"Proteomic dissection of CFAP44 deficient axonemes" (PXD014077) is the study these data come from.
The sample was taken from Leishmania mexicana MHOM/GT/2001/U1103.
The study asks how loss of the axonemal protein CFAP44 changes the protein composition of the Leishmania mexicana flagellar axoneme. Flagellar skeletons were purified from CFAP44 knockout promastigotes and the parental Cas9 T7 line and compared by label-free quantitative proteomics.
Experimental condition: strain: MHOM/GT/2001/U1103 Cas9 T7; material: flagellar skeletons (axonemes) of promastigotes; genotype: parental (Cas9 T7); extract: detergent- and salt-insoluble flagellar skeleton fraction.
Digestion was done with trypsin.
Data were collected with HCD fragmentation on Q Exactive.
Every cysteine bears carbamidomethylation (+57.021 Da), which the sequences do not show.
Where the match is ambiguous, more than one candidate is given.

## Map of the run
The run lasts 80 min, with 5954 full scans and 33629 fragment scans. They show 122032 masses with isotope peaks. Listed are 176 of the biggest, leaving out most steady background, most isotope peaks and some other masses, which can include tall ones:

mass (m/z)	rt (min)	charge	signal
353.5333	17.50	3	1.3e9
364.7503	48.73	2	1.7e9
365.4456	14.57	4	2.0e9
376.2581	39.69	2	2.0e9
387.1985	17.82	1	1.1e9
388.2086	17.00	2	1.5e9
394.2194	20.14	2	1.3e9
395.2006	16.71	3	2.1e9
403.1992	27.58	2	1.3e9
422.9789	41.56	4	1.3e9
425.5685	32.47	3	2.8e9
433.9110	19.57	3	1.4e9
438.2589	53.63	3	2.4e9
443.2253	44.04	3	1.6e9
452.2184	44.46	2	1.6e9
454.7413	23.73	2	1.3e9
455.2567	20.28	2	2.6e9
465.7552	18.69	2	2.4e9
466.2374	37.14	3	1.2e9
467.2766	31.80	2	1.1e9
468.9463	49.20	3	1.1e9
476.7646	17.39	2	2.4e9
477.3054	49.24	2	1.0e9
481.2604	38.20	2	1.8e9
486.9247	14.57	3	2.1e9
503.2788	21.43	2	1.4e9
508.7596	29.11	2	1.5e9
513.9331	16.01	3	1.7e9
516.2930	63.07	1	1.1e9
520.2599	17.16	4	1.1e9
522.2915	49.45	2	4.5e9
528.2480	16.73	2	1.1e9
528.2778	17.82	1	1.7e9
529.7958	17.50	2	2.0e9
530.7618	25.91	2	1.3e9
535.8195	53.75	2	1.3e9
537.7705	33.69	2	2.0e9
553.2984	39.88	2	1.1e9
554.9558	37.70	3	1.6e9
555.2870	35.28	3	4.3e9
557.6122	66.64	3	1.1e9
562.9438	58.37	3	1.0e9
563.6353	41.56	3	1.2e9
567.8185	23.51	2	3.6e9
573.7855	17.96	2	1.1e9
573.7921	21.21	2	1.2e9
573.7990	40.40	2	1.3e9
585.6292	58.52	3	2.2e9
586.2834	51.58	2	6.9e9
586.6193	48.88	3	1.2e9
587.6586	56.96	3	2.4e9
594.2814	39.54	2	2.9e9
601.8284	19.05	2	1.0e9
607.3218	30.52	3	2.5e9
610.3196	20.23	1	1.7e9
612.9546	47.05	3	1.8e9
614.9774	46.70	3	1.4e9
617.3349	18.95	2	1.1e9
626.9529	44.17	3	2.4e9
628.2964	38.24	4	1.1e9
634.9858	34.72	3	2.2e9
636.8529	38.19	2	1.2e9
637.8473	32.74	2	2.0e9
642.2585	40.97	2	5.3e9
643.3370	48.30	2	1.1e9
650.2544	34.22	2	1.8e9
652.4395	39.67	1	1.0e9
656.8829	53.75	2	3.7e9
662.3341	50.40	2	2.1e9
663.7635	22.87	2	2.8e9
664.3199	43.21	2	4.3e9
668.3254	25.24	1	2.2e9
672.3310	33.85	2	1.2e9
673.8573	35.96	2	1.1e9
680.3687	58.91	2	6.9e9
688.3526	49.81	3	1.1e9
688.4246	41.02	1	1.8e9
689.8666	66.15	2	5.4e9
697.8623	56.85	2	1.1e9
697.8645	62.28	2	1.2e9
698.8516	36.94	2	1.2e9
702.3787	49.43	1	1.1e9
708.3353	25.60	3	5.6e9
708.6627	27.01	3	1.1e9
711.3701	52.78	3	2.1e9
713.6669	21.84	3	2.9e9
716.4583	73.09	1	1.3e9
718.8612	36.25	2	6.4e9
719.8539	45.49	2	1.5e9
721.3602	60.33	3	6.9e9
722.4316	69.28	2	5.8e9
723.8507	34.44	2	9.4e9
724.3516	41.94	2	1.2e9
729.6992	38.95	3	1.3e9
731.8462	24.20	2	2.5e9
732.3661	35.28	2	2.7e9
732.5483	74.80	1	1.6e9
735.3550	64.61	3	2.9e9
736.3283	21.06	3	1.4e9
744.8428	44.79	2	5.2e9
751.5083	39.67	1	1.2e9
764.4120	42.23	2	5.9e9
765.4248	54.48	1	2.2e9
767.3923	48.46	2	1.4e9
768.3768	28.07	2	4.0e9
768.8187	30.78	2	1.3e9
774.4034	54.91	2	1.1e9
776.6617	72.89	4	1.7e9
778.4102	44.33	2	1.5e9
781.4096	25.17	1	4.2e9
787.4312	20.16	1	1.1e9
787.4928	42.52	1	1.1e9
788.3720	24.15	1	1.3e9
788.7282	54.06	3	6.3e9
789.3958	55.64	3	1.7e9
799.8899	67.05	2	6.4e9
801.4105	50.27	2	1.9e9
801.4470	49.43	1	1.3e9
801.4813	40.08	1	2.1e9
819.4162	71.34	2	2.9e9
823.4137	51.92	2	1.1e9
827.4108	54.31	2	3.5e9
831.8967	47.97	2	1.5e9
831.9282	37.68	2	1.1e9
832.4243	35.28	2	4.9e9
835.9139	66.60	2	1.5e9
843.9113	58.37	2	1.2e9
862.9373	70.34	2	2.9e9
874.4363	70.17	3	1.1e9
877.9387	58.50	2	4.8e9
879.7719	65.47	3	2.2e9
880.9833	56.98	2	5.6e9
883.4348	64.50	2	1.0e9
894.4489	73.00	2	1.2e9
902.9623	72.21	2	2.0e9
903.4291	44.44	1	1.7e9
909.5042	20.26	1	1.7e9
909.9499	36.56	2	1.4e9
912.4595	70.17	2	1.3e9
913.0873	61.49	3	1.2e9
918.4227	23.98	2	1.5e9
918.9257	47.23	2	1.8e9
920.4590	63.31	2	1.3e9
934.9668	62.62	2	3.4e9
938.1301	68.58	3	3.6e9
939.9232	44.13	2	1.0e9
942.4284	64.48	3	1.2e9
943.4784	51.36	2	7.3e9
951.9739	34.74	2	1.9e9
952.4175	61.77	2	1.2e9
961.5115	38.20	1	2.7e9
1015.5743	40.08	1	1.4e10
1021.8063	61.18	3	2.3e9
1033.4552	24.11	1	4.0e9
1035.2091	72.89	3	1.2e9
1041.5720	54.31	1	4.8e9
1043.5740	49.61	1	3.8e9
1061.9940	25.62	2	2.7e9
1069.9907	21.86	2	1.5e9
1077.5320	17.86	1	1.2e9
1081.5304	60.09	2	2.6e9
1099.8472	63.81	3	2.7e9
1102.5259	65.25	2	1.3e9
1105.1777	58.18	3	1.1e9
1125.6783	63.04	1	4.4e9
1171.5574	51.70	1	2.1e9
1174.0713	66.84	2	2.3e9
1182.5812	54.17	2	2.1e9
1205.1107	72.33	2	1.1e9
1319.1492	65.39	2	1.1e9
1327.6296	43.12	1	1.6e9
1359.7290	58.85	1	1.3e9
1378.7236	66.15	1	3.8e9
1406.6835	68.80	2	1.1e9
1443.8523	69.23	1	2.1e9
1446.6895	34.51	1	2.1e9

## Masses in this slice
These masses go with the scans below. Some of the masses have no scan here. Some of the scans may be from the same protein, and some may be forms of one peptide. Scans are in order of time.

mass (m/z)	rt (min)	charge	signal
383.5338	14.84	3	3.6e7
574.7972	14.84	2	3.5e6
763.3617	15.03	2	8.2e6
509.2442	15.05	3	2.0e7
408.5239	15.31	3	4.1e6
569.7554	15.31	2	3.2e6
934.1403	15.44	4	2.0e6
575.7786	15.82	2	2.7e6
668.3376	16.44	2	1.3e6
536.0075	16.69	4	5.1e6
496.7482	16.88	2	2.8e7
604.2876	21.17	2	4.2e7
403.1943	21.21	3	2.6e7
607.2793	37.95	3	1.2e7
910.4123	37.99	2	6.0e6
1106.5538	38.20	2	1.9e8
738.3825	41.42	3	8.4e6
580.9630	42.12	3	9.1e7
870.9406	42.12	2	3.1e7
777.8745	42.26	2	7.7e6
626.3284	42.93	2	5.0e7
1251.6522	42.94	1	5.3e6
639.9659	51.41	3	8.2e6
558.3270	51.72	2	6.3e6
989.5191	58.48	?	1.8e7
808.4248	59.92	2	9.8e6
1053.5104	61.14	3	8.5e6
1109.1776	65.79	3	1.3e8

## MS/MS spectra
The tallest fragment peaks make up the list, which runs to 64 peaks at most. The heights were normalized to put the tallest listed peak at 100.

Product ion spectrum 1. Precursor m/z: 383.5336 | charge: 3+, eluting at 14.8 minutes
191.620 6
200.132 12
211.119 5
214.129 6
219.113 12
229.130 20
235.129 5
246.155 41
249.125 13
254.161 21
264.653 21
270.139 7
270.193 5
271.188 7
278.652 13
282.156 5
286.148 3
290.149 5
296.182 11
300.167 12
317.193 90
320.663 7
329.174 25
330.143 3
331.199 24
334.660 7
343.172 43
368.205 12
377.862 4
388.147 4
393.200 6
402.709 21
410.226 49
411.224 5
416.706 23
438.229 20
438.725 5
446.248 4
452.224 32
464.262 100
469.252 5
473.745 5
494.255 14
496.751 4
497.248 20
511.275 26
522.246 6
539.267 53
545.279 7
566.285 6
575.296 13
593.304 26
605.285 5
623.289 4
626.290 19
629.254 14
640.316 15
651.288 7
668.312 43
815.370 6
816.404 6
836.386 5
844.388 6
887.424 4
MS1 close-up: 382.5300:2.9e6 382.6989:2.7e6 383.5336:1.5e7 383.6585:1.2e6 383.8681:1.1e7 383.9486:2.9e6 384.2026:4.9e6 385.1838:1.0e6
Ion assignments: y2 +AR 246.155; y3 +A 317.193; y4 +F 464.262; y5 +E 593.304; y7 +NE 836.386; y8^2 +R 496.751; b3^2 +RRN 214.129; b4^2 +E 278.652; b5^2 +E 343.172; b6^2 +F 416.706; b7^2 +A 452.224; y2-NH3 229.130; y3-NH3 300.167; y4-H2O 446.248; y5-H2O 575.296; b2-NH3 296.182; b3-NH3 410.226; b4-NH3 539.267; b4-NH3^2 270.139; b5-NH3 668.312; b5-NH3^2 334.660; b6-NH3 815.370; p-NH3^3 377.862; internal FA 219.113; internal FAA 290.149
Rank 1: RRNEEFAAR
Chance of being right: 90%

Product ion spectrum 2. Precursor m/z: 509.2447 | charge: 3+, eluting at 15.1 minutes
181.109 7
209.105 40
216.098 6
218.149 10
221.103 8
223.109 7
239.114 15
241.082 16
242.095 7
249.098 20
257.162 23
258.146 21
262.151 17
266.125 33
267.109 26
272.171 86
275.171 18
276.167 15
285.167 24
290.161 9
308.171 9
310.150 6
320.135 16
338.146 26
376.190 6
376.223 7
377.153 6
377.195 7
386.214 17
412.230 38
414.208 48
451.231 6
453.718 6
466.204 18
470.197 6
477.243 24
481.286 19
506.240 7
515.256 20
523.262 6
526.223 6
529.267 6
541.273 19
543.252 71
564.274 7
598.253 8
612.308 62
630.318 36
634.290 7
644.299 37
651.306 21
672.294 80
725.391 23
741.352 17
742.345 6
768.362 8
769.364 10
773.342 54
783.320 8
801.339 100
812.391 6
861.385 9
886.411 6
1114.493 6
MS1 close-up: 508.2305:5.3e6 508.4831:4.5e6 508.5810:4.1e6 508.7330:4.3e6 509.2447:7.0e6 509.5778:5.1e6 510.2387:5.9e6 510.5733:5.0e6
Ion assignments: y2 +QK 275.171; y3 +H 412.230; y4 +E 541.273; y5 +A 612.308; y6 +L 725.391; b2 +RQ 285.167; b3 +E 414.208; b4 +E 543.252; b5 +E 672.294; b6 +E 801.339; b9 +LAE 1114.493; y2-H2O 257.162; y2-NH3 258.146; y4-H2O 523.262; b4-NH3 526.223; b6-H2O 783.320; a3 386.214; a4 515.256; a5 644.299; a6 773.342; internal EH-CO 239.114; internal EH-H2O 249.098; internal HQ 266.125; internal EH 267.109; internal AEH-H2O 320.135; internal AEH 338.146; internal LAEH 451.231; internal AEHQ 466.204
Rank 1: RQEEEELAEHQK
Chance of being right: 99%
Apparently also in the isolation window: AVHGSSTQHMAEAASSTNSR/4 at m/z 507.98, with y2 262.151; b3 308.171; y3 376.190; y4 477.243; y5 564.274; y6 651.306; b8 768.362

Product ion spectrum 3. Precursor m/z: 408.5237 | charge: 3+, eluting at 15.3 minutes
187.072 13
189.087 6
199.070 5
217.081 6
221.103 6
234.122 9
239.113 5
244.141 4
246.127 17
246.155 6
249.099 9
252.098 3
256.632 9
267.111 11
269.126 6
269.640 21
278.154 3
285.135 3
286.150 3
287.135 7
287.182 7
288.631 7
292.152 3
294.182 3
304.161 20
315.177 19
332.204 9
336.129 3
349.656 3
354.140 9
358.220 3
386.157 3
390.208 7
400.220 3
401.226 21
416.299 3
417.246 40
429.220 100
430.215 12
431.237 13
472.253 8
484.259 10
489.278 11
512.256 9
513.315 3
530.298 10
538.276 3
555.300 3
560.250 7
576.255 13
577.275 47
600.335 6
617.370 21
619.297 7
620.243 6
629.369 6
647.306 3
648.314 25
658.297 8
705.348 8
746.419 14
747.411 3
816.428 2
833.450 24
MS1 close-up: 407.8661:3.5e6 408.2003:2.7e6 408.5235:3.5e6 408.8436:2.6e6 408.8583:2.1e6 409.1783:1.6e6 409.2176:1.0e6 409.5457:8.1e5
Ion assignments: y2 +ER 304.161; y3 +L 417.246; y4 +C 577.275; y5 +A 648.314; b2 +RS 244.141; b3 +A 315.177; b4 +N 429.220; b5 +M[Oxidation] 576.255; b5^2 288.631; y2-H2O 286.150; y2-NH3 287.135; y3-NH3 400.220; y4-NH3 560.250; b5-CH4SO 512.256; a3 287.182; a4 401.226
Rank 1: RSANM[Oxidation]ACLER
Chance of being right: 90%
Apparently also in the isolation window: MAGESESNLRK/3 at m/z 407.87, with y3 416.299; y5 617.370; y6 746.419; y7 833.450

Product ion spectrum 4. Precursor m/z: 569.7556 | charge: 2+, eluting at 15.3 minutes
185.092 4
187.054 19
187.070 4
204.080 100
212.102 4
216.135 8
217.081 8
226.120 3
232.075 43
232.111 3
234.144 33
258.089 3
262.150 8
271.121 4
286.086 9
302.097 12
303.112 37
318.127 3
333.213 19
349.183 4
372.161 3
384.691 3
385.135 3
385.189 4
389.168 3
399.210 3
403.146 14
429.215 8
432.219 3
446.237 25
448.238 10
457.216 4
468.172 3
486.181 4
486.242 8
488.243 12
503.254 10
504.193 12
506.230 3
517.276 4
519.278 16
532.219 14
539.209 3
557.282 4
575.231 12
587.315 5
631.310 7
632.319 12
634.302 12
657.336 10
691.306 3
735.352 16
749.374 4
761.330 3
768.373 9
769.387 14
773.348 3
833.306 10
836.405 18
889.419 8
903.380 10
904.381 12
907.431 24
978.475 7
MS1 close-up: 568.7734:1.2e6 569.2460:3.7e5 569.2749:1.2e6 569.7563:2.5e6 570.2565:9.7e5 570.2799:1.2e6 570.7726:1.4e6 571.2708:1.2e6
Ion assignments: y2 +SK 234.144; y3 +V 333.213; y4 +D 448.238; y5 +A 519.278; y6 +D 634.302; y7 +T 735.352; y8 +T 836.405; y9 +A 907.431; y10 +A 978.475; b2 +CA 232.075; b3 +A 303.112; y2-H2O 216.135; y9-H2O 889.419; a2 204.080; internal DA 187.070; internal TD 217.081; internal DAD 302.097; internal TTD 318.127; internal ATTD 389.168; internal TDAD 403.146
Rank 1: CAATTDADVSK
Chance of being right: 99%

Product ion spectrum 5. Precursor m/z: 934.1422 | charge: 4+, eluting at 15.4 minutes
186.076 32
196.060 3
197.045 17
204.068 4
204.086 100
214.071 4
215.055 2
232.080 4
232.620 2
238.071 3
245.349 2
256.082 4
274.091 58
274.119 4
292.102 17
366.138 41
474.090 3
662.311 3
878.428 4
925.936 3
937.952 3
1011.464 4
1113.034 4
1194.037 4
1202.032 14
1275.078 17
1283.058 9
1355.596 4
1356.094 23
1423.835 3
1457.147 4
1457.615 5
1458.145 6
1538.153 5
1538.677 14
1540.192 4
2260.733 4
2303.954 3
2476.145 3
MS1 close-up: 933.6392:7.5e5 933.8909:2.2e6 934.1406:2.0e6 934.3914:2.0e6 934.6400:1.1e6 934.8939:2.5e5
Ion assignments: -
Rank 1: unknown

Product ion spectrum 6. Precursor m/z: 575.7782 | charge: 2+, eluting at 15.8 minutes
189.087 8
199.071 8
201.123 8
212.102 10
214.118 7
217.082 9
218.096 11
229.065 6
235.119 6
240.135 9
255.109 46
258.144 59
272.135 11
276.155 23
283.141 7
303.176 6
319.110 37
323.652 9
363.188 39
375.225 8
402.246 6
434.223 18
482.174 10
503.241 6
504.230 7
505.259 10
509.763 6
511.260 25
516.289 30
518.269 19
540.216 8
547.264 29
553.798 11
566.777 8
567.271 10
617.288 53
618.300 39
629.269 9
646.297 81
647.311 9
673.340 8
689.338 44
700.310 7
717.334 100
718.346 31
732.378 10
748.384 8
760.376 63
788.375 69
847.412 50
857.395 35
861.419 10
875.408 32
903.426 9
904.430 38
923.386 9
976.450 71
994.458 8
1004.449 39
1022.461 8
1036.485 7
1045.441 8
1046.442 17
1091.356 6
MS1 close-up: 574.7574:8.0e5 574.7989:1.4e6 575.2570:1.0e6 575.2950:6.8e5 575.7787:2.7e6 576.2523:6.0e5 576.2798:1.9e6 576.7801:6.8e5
Ion assignments: y2 +EK 276.155; y3 +S 363.188; y4 +A 434.223; y5 +A 505.259; y8 +TAA 748.384; y10^2 +RM 518.269; b2 +DR 272.135; b4 +MT 504.230; b6 +AA 646.297; b6^2 323.652; b7 +A 717.334; b8 +A 788.375; b9 +S 875.408; b10 +E 1004.449; y2-H2O 258.144; y9-H2O 861.419; b2-NH3 255.109; b6-NH3 629.269; b7-NH3 700.310; b9-H2O 857.395; a6 618.300; a7 689.338; a8 760.376; a9 847.412; a10 976.450; p-H2O^2 566.777; p-NH3^2 567.271; internal SE-CO 189.087; internal SE-H2O 199.071; internal AAA 214.118; internal SE 217.082
Rank 1: DRMTAAAASEK
Chance of being right: 99%

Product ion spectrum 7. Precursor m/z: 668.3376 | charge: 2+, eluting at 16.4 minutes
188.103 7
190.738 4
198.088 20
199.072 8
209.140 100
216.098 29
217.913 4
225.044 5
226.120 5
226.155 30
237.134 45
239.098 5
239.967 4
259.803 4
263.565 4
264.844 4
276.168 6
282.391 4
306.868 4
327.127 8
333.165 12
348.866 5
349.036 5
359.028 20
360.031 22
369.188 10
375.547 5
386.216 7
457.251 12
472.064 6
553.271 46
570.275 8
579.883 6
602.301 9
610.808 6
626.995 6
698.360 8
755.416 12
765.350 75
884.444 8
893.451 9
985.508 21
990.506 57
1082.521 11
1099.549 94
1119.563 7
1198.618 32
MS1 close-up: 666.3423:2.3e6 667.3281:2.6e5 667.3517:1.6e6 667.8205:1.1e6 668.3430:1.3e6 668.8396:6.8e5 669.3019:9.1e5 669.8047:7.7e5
Ion assignments: y3 +PNR 386.216; y4 +A 457.251; y7 +QAV 755.416; y9 +TE 985.508; y10 +N 1099.549; y11 +V 1198.618; b2 +HV 237.134; y3-NH3 369.188; y10-NH3 1082.521; b3-H2O 333.165; a2 209.140; internal NT-CO 188.103; internal NT-H2O 198.088; internal NT 216.098
Rank 1: HVNTEQAVAPNR
Chance of being right: 90%

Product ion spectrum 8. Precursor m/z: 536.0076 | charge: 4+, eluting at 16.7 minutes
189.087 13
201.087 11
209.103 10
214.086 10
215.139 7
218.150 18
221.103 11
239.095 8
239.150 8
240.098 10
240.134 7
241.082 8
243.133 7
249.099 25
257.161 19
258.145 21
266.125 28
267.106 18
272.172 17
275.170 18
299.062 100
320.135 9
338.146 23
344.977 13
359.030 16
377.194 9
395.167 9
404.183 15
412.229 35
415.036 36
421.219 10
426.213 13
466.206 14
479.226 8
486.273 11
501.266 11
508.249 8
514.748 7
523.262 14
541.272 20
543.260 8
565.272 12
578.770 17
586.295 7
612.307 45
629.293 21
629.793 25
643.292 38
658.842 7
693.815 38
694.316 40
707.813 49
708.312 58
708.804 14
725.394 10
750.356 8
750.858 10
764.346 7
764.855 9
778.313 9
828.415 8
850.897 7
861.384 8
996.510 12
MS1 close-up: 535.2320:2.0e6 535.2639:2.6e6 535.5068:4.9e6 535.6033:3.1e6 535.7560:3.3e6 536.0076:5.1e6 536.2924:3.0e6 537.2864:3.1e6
Ion assignments: y2 +QK 275.170; y3 +H 412.229; y4 +E 541.272; y5 +A 612.307; y6 +L 725.394; b2 +AE 201.087; b9^2 578.770; b10^2 +E 643.292; b11^2 +E 707.813; y2-H2O 257.161; y2-NH3 258.145; y4-H2O 523.262; internal AEH-H2O 320.135; internal AEH 338.146; internal EHQ 395.167; internal AEHQ 466.206; b11^2+i 708.312
Rank 1: AEQERRQEEEELAEHQK isolated at M+2
Chance of being right: 99%

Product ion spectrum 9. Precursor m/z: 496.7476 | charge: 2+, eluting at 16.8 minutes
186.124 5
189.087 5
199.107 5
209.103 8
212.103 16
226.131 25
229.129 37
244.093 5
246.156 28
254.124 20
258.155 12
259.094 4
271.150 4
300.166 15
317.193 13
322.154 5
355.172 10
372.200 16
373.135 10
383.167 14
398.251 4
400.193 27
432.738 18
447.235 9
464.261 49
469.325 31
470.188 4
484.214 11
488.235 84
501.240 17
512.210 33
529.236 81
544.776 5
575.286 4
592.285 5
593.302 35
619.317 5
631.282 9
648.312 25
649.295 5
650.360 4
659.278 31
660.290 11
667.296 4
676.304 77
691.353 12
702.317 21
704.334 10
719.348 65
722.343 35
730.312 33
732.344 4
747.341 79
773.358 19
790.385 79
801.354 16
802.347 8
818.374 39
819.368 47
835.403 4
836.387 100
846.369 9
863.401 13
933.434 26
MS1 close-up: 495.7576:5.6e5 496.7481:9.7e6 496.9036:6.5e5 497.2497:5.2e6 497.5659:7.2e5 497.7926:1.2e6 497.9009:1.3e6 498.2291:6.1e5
Against scan 1, the neutral mass is about 156.10 Da lighter. Recurring here: that scan's y2, y3, y4, y5 and y7.
Ion assignments: y2 +AR 246.156; y3 +A 317.193; y4 +F 464.261; y5 +E 593.302; y6 +E 722.343; y7 +N 836.387; b2 +RN 271.150; b3 +E 400.193; b4 +E 529.236; b5 +F 676.304; b6 +A 747.341; b7 +A 818.374; y2-NH3 229.129; y3-NH3 300.166; y4-NH3 447.235; y6-H2O 704.334; y7-NH3 819.368; b2-NH3 254.124; b3-NH3 383.167; b4-NH3 512.210; b5-NH3 659.278; b6-NH3 730.312; b7-NH3 801.354; a3 372.200; a4 501.240; a5 648.312; a6 719.348; a7 790.385; p-NH3^2 488.235; internal NE 244.093; internal EE 259.094; internal NEE 373.135
Rank 1: RNEEFAAR
Chance of being right: 99%

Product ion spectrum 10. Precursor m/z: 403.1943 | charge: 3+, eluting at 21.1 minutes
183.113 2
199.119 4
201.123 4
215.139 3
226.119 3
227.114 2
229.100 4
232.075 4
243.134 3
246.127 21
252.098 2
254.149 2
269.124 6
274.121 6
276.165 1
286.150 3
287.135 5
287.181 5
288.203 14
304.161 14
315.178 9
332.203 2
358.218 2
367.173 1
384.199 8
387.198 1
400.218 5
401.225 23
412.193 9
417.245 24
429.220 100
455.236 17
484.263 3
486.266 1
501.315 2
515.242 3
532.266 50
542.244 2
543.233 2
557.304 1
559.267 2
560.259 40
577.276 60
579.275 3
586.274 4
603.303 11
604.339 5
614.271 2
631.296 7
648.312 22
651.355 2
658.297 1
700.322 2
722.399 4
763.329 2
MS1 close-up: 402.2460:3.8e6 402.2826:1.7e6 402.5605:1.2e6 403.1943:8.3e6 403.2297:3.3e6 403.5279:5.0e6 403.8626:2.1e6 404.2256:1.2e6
Relative to scan 3, the neutral mass is about 15.99 Da lighter. The peaks in common include that scan's b3, b4, y2, y3, y4 and y5. Moved by the same mass: that scan's b5 to 560.259.
Ion assignments: y2 +ER 304.161; y3 +L 417.245; y4 +C 577.276; y5 +A 648.312; b3 +RSA 315.178; b4 +N 429.220; b5 +M 560.259; b6 +A 631.296; y2-H2O 286.150; y2-NH3 287.135; y3-NH3 400.218; y4-H2O 559.267; b2-NH3 227.114; b4-NH3 412.193; b5-NH3 543.233; b6-NH3 614.271; a3 287.181; a4 401.225; a5 532.266; a6 603.303; internal LE-CO 215.139; internal AC 232.075; internal LE 243.134; internal CL-CO 246.127; internal CL 274.121
Rank 1: RSANMACLER
Chance of being right: 99%

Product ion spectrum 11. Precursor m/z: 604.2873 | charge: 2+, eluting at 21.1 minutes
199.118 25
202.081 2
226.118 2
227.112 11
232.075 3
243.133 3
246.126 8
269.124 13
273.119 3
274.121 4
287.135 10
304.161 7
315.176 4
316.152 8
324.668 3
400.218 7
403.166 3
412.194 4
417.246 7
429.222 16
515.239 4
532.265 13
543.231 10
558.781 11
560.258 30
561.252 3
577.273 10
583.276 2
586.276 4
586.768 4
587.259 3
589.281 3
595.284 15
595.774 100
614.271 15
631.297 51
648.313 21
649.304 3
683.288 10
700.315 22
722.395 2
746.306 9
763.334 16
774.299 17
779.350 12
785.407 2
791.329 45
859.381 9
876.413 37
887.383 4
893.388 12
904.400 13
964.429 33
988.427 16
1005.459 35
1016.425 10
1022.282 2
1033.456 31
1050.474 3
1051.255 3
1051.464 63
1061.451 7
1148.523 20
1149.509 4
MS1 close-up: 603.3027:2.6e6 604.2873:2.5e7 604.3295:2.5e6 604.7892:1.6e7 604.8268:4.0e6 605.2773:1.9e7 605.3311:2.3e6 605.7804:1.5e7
Same neutral mass as scan 10, at another charge and at about the same time. Recurring here: that scan's b3, b4, b5, b6, y2, y3, y4 and y5.
Ion assignments: y2 +ER 304.161; y3 +L 417.246; y4 +C 577.273; y5 +A 648.313; y6 +M 779.350; y7 +N 893.388; y8 +A 964.429; y9 +S 1051.464; b3 +RSA 315.176; b4 +N 429.222; b5 +M 560.258; b6 +A 631.297; b6^2 316.152; b7 +C 791.329; b8 +L 904.400; b9 +E 1033.456; y2-NH3 287.135; y3-NH3 400.218; b2-NH3 227.112; b4-NH3 412.194; b5-NH3 543.231; b6-NH3 614.271; b7-NH3 774.299; b8-NH3 887.383; b9-NH3 1016.425; a5 532.265; a7 763.334; a8 876.413; a9 1005.459; p-H2O^2 595.284; p-NH3^2 595.774; internal AC 232.075; internal LE 243.133; internal CL-CO 246.126; internal SAN 273.119; internal CL 274.121; internal CLE 403.166
Rank 1: RSANMACLER
Chance of being right: 99%

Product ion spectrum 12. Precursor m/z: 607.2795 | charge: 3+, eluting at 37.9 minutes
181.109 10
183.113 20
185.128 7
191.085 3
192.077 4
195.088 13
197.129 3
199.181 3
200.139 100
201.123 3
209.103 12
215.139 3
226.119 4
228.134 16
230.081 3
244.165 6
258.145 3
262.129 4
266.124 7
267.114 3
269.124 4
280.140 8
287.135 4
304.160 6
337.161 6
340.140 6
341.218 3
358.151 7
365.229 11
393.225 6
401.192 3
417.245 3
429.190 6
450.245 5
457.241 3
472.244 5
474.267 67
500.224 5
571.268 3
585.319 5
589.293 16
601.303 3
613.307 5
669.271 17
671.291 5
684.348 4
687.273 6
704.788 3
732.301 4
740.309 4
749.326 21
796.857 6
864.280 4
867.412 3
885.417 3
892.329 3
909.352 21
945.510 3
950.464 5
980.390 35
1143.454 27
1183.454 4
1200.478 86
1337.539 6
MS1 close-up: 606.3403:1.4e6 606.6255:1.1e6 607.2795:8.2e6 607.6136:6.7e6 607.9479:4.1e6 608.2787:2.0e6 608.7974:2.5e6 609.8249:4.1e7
Ion assignments: y2 +ER 304.160; y3 +L 417.245; y4 +G 474.267; y5 +D 589.293; y6 +C 749.326; y7 +C 909.352; y8 +A 980.390; y9 +Y 1143.454; y10 +G 1200.478; y11 +H 1337.539; y11^2 669.271; y12^2 +A 704.788; y13^2 +A 740.309; y14^2 +L 796.857; b2 +NI 228.134; b3 +L 341.218; y2-NH3 287.135; y4-NH3 457.241; y6-NH3 732.301; y7-NH3 892.329; y10-NH3 1183.454; a2 200.139; internal AH-CO 181.109; internal LA 185.128; internal HG 195.088; internal AH 209.103; internal AHG 266.124; internal AAH 280.140; internal AAHG 337.161; internal HGY 358.151; internal LAAH 393.225; internal AHGY 429.190
Rank 1: NILAAHGYACCDGLER
Chance of being right: 99%

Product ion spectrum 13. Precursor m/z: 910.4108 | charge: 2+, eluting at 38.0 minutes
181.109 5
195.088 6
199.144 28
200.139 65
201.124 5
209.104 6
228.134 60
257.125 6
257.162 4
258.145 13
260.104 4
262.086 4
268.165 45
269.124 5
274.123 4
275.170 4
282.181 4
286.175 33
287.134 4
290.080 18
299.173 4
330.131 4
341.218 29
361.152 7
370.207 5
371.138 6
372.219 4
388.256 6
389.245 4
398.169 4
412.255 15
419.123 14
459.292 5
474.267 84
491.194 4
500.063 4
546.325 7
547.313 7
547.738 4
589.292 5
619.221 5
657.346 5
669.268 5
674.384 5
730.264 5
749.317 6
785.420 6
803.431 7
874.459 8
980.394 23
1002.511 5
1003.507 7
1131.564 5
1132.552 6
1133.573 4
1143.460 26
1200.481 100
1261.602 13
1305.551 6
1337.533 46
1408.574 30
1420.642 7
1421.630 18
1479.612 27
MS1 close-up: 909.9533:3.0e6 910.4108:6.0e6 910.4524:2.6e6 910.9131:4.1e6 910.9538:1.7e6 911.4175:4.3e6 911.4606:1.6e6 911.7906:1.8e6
Same neutral mass as scan 12, in a different charge state and at about the same time. The peaks in common include scan 12's y4, y5, y6, y8, y9, y10, y11 and y11^2.
Ion assignments: y4 474.267; y5 +D 589.292; y6 +C 749.317; y8 +AC 980.394; y9 +Y 1143.460; y10 +G 1200.481; y11 +H 1337.533; y11^2 669.268; y12 +A 1408.574; y13 +A 1479.612; b2 +NI 228.134; b3 +L 341.218; b4 +A 412.255; y2-NH3 287.134; a2 200.139; internal AH-CO 181.109; internal HG 195.088; internal AH 209.104
Rank 1: NILAAHGYACCDGLER
Chance of being right: 99%
Apparently also in the isolation window: VVSICEEEAQQSALQK/2 at m/z 909.95, with b2 199.144; y2 275.170; b3 286.175; y3 388.256; y4 459.292; y5 546.325; y6 674.384; y10 1131.564; y12 1420.642

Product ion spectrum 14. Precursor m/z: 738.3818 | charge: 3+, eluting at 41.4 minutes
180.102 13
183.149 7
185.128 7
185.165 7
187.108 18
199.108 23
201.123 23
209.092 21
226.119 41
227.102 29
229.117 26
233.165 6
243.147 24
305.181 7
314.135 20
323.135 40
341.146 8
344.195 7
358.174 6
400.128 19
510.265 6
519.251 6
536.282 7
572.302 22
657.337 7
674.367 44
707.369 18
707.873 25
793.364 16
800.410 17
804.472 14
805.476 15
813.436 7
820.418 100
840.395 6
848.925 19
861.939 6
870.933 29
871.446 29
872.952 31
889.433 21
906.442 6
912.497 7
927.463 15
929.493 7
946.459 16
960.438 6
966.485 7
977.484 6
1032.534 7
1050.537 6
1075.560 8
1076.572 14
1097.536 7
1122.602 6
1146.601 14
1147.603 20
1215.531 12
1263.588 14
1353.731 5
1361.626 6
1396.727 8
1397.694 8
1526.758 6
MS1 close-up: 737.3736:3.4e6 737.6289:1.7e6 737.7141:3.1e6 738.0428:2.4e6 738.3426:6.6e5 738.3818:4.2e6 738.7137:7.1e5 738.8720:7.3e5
Ion assignments: y6 674.367; y12^2 707.369; y14^2 +PE 820.418; y15^2 +T 870.933; b2 +ID 229.117; b5 +NKT 572.302; y6-NH3 657.337; y7-NH3 813.436; y8-NH3 912.497; y9-NH3 1075.560; y10-NH3 1146.601; y12-NH3 1396.727; y15-H2O^2 861.939; a2 201.123; internal PES 314.135; internal NKT 344.195; internal DNK 358.174; y12^2+i 707.873; y9-NH3+i 1076.572; y10-NH3+i 1147.603
Rank 1: IDNKTPESYAYVRPIGTMR isolated at M+2
Chance of being right: 90%

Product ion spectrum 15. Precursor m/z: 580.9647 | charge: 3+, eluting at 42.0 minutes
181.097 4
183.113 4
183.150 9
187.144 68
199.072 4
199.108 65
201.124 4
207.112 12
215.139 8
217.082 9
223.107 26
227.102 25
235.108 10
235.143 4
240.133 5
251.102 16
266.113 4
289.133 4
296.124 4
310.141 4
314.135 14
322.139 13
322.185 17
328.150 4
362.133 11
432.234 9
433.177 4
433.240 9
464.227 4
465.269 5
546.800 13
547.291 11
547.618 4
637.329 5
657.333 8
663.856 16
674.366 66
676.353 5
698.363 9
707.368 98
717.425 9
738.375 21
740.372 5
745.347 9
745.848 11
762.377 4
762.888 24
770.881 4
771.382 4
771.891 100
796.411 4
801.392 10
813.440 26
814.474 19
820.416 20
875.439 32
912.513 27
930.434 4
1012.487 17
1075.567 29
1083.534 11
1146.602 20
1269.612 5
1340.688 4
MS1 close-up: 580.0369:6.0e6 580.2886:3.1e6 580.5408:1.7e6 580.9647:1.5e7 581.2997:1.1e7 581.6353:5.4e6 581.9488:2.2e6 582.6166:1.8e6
Ion assignments: y4 464.227; y6 +PI 674.366; y8^2 +VR 465.269; y9^2 +Y 546.800; y11^2 +YA 663.856; y12^2 +S 707.368; y13^2 +E 771.891; y14^2 +P 820.416; b2 +TP 199.108; b3 +E 328.150; y2-NH3 289.133; y6-NH3 657.333; y7-NH3 813.440; y8-NH3 912.513; y9-NH3 1075.567; y10-NH3 1146.602; y12-H2O^2 698.363; y13-H2O^2 762.888; b2-H2O 181.097; b3-H2O 310.141; internal ES-H2O 199.072; internal YA-CO 207.112; internal ES 217.082; internal SY-CO 223.107; internal PE 227.102; internal YA 235.108; internal SY 251.102; internal PES-H2O 296.124; internal PES 314.135; internal SYA 322.139
Rank 1: TPESYAYVRPIGTMR
Chance of being right: 99%

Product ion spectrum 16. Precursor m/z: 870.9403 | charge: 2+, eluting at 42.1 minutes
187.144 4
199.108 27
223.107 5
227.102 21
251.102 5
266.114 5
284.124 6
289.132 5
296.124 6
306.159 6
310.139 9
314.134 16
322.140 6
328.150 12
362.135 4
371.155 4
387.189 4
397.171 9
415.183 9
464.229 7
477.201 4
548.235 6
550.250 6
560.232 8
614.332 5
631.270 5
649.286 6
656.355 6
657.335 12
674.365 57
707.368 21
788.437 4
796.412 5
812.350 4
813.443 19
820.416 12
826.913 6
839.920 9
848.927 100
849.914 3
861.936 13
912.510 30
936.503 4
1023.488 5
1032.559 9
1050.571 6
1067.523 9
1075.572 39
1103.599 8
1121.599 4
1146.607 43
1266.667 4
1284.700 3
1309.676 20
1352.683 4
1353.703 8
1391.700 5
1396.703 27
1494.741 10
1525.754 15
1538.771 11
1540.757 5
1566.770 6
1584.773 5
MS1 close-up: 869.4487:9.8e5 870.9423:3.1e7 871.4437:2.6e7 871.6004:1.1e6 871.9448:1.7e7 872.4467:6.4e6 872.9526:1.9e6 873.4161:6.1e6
Same neutral mass as scan 15, in a different charge state and at about the same time. The peaks in common include that scan's b2, b3, y4, y6, y12^2 and y14^2.
Ion assignments: y2 +MR 306.159; y4 +GT 464.229; y6 +PI 674.365; y12^2 707.368; y14^2 +PE 820.416; b2 +TP 199.108; b3 +E 328.150; b4 +S 415.183; b6 +YA 649.286; b7 +Y 812.350; b9 +VR 1067.523; b14 1566.770; y2-NH3 289.132; y6-H2O 656.355; y6-NH3 657.335; y7-NH3 813.443; y8-NH3 912.510; y9-NH3 1075.572; y10-NH3 1146.607; y11-NH3 1309.676; y12-NH3 1396.703; y13-NH3 1525.754; b3-H2O 310.139; b4-H2O 397.171; b5-H2O 560.232; b6-H2O 631.270; a4 387.189; a14 1538.771; p-H2O^2 861.936; internal SY-CO 223.107; internal PE 227.102; internal SY 251.102; internal PES-H2O 296.124; internal PES 314.134; internal SYA 322.140; internal PESY 477.201; internal PESYA 548.235
Rank 1: TPESYAYVRPIGTMR
Chance of being right: 99%

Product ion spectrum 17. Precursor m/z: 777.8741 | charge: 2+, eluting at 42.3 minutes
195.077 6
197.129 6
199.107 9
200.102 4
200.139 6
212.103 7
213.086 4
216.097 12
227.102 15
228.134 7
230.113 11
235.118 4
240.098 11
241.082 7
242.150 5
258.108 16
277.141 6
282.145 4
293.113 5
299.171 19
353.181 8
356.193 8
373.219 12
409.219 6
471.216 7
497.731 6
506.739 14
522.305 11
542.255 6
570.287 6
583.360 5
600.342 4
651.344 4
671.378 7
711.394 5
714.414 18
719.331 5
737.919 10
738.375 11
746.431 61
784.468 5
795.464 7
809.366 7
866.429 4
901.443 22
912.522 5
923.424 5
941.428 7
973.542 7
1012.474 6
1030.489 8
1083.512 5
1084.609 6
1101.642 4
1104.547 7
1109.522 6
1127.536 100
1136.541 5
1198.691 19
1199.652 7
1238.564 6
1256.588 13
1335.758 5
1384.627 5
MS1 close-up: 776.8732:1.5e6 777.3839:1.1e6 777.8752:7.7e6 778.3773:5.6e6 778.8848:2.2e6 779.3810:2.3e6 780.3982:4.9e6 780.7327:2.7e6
Ion assignments: y3 +YAR 409.219; y4 +L 522.305; y5 +E 651.344; y6 +S 738.375; y7 +Y 901.443; y8 +E 1030.489; y9 +P 1127.536; y10 +E 1256.588; y11 +Q 1384.627; b3 +AVQ 299.171; y8-H2O 1012.474; y8-H2O^2 506.739; y9-H2O 1109.522; y10-H2O 1238.564; b3-NH3 282.145
Rank 1: AVQEPEYSELYAR
Chance of being right: 99%

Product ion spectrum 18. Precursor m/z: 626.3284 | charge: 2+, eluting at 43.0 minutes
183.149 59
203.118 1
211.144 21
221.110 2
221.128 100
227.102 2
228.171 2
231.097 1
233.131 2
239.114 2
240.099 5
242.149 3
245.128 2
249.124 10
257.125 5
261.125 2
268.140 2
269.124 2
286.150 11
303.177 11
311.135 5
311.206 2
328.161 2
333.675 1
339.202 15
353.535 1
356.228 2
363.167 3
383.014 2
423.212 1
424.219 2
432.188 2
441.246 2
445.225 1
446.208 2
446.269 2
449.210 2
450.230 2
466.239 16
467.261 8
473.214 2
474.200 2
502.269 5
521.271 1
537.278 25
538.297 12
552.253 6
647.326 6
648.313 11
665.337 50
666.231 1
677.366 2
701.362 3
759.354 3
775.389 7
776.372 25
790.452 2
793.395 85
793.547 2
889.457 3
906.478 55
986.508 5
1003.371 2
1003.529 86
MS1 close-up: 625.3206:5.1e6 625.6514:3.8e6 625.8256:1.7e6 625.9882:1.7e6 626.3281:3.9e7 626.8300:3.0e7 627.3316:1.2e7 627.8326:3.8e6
Ion assignments: y2 +QR 303.177; y3 +Y 466.239; y4 +A 537.278; y5 +Q 665.337; y6 +Q 793.395; y7 +L 906.478; y8 +P 1003.529; y8^2 502.269; b2 +TF 249.124; y2-NH3 286.150; y3-NH3 449.210; y5-NH3 648.313; y6-NH3 776.372; y7-NH3 889.457; y7-NH3^2 445.225; y8-NH3 986.508; b4-H2O 441.246; a2 221.128; internal PL-CO 183.149; internal PL 211.144; internal LQ 242.149; internal FP 245.128; internal QQ 257.125; internal QQA 328.161; internal PLQ 339.202; internal QAY 363.167; internal PLQQ 467.261; internal PLQQA 538.297; internal PLQQAY 701.362
Rank 1: TFPLQQAYQR
Chance of being right: 99%

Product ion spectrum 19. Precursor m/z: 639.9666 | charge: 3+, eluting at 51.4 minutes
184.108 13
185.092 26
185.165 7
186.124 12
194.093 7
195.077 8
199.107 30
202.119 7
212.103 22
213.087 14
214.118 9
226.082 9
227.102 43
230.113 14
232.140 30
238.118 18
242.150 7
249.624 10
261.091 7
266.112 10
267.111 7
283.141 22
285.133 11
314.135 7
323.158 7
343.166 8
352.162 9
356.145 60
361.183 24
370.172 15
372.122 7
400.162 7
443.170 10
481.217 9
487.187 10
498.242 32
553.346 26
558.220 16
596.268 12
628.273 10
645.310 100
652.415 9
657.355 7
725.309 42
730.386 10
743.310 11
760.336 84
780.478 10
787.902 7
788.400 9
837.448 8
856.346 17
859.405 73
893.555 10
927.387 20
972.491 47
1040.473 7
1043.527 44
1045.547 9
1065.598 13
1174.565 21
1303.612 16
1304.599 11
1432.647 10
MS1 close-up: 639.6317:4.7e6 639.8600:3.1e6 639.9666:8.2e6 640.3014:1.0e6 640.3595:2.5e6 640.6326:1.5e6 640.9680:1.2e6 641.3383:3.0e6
Ion assignments: y2 +GR 232.140; y3 +E 361.183; y4 +H 498.242; y4^2 249.624; y5 +F 645.310; y5^2 323.158; y6 +D 760.336; y7 +V 859.405; y8 +L 972.491; y9 +A 1043.527; y10 +M 1174.565; y11 +E 1303.612; y12 +E 1432.647; b2 +QT 230.113; y4-NH3 481.217; b2-H2O 212.103; b2-NH3 213.087; b3-H2O 283.141; b4-H2O 370.172; b6-H2O 596.268; b7-H2O 725.309; b8-H2O 856.346; b9-H2O 927.387; b10-H2O 1040.473; a2 202.119; internal SP 185.092; internal PE-CO 199.107; internal PE 227.102; internal EM 261.091; internal HE 267.111; internal FH 285.133; internal SPE 314.135; internal PEE 356.145; internal DFH 400.162; internal PEEM 487.187; internal PEEMA 558.220
Rank 1: QTASPEEMALVDFHEGR isolated at M+1
Chance of being right: 99%

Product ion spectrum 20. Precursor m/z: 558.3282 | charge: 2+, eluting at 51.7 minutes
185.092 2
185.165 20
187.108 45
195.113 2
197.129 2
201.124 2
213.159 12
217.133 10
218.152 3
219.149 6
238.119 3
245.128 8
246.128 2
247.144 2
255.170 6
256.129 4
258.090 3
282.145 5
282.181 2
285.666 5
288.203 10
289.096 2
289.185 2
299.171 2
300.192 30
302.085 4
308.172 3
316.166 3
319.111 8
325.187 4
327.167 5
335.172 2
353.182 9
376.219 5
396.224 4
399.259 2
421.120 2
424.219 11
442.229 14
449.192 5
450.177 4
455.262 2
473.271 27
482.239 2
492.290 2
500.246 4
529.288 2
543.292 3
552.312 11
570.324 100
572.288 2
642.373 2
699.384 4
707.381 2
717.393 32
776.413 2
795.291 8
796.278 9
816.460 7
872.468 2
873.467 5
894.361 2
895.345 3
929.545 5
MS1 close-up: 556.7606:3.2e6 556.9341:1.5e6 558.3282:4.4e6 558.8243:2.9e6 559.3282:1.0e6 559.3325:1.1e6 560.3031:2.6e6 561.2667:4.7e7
Ion assignments: -
Rank 1: no reliable match

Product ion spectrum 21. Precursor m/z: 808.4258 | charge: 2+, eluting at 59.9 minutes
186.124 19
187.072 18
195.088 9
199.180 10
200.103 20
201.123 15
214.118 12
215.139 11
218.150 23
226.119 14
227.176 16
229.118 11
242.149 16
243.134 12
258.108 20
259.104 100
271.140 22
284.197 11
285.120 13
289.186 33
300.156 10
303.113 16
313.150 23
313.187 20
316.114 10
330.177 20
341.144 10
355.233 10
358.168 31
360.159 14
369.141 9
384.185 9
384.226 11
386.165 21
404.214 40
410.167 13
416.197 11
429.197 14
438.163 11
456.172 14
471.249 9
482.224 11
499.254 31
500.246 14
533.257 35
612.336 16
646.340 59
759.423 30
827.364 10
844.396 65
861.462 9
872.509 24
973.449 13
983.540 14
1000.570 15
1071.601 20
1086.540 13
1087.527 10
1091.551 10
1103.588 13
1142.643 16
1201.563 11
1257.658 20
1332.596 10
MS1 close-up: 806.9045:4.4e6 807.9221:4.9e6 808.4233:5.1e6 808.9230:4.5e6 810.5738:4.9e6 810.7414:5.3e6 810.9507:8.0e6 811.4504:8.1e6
Ion assignments: y2 +AK 218.150; y3 +A 289.186; y4 +D 404.214; y5 +E 533.257; y6 +L 646.340; y7 +I 759.423; y8 +L 872.509; y9 +Q 1000.570; y10 +A 1071.601; y11 +A 1142.643; y12 +D 1257.658; b3 +SGN 259.104; b4 +V 358.168; y2-NH3 201.123; y9-NH3 983.540; b4-NH3 341.144; b5-NH3 456.172; a4 330.177; internal NV-CO 186.124; internal DA 187.072; internal LI-CO 199.180; internal AQ 200.103; internal NV 214.118; internal LE-CO 215.139; internal LI 227.176; internal QL 242.149; internal LE 243.134; internal DAA 258.108; internal GNV 271.140; internal AQL 313.187; internal EDA 316.114; internal QLI 355.233; internal AAQL 384.226; internal GNVD 386.165; internal LEDA 429.197
Rank 1: SGNVDAAQLILEDAAK isolated at M+1
Chance of being right: 99%

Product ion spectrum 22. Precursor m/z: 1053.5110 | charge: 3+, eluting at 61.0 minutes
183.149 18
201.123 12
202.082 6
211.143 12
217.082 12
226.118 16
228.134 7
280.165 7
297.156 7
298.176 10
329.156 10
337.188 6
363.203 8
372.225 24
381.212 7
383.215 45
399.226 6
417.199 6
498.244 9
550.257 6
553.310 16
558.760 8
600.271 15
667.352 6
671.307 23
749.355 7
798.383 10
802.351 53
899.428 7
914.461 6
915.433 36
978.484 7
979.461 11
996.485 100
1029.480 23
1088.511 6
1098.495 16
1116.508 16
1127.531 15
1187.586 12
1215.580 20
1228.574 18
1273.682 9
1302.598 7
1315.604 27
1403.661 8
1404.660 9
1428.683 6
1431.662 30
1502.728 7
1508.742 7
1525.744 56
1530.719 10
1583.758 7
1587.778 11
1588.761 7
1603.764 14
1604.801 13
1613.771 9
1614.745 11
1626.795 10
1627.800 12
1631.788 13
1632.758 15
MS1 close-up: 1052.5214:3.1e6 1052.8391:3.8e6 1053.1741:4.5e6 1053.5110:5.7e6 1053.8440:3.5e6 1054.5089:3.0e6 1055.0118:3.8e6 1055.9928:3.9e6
Ion assignments: y3 +AHR 383.215; y4 +D 498.244; y7 +SNV 798.383; y8 +T 899.428; y9 +P 996.485; y10 +M 1127.531; y11 +T 1228.574; y12 +S 1315.604; y13 +L 1428.683; y14 +P 1525.744; y15 +T 1626.795; b3 +RGD 329.156; b6 +AAE 600.271; b7 +A 671.307; b8 +M 802.351; b9 +L 915.433; b10 +N 1029.480; b11 +S 1116.508; b11^2 558.760; b12 +V 1215.580; b13 +S 1302.598; b14 +E 1431.662; b15 +V 1530.719; b16 +T 1631.788; y9-H2O 978.484; y9-NH3 979.461; b11-H2O 1098.495; b16-H2O 1613.771; b16-NH3 1614.745; a11 1088.511; a12 1187.586; a14 1403.661; a15 1502.728; a16 1603.764; internal PL-CO 183.149; internal VT 201.123; internal NS 202.082; internal PL 211.143; internal SE 217.082; internal LN 228.134; internal VTP-H2O 280.165; internal VTP 298.176; internal TPLS 399.226; internal SEVT 417.199; a14+i 1404.660; y15+i 1627.800
Rank 1: RGDAAEAMLNSVSEVTPLSTMPTSNVDAHR isolated at M+2
Chance of being right: 99%

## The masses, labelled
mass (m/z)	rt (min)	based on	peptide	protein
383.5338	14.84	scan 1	RRNEEFAAR	Uncharacterized protein (E9B1P0)
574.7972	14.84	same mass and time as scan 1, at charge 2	RRNEEFAAR	Uncharacterized protein (E9B1P0)
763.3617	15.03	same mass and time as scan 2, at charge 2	RQEEEELAEHQK	RNA polymerase-associated protein CTR9 (E9ALG9)
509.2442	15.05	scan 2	RQEEEELAEHQK	RNA polymerase-associated protein CTR9 (E9ALG9)
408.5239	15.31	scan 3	RSANM[Oxidation]ACLER	Uncharacterized protein (E9B1P0)
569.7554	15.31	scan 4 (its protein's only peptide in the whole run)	CAATTDADVSK	Dihydrolipoyl dehydrogenase (E9B3B4) (rests on one peptide)
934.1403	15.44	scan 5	unknown	-
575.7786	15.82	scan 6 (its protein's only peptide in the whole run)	DRMTAAAASEK	NAD-dependent epimerase/dehydratase domain-containing protein (E9APM2) (rests on one peptide)
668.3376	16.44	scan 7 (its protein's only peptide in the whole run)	HVNTEQAVAPNR	Uncharacterized protein (E9AS30) (rests on one peptide)
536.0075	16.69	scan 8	AEQERRQEEEELAEHQK isolated at M+2	RNA polymerase-associated protein CTR9 (E9ALG9)
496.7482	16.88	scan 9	RNEEFAAR	Uncharacterized protein (E9B1P0)
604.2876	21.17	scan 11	RSANMACLER	Uncharacterized protein (E9B1P0)
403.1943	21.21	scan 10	RSANMACLER	Uncharacterized protein (E9B1P0)
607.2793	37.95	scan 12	NILAAHGYACCDGLER	RNA polymerase-associated protein CTR9 (E9ALG9)
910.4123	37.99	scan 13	NILAAHGYACCDGLER	RNA polymerase-associated protein CTR9 (E9ALG9)
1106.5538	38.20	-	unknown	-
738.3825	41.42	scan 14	IDNKTPESYAYVRPIGTMR isolated at M+2	Uncharacterized protein (E9B1P0)
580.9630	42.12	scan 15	TPESYAYVRPIGTMR	Uncharacterized protein (E9B1P0)
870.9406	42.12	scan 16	TPESYAYVRPIGTMR	Uncharacterized protein (E9B1P0)
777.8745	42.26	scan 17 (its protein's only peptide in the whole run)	AVQEPEYSELYAR	MIF4G domain-containing protein (E9AQ03) (rests on one peptide)
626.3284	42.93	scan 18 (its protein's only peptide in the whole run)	TFPLQQAYQR	Kinetoplast-associated protein p18-2 (E9B3F5) (rests on one peptide)
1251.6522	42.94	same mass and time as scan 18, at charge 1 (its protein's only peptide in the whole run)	TFPLQQAYQR	Kinetoplast-associated protein p18-2 (E9B3F5) (rests on one peptide)
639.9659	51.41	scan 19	QTASPEEMALVDFHEGR isolated at M+1	RNA polymerase-associated protein CTR9 (E9ALG9)
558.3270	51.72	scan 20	unknown	-
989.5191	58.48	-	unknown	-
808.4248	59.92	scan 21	SGNVDAAQLILEDAAK isolated at M+1	RNA polymerase-associated protein CTR9 (E9ALG9)
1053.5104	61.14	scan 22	RGDAAEAMLNSVSEVTPLSTMPTSNVDAHR isolated at M+2	RNA polymerase-associated protein CTR9 (E9ALG9)
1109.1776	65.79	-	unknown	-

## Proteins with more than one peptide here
- Scans 1, 3, 9, 10, 11, 14, 15 and 16: 5 peptides of Uncharacterized protein (LMXM_30_0890, E9B1P0). These scans cover residues 5-14, 34-52 and 136-144 of its 158 residues.
- Scans 2, 8, 12, 13, 19, 21 and 22: 6 peptides of RNA polymerase-associated protein CTR9 (LMXM_08_29_2550, E9ALG9). These scans cover residues 21-36, 254-270, 584-629 and 796-812 of its 873 residues.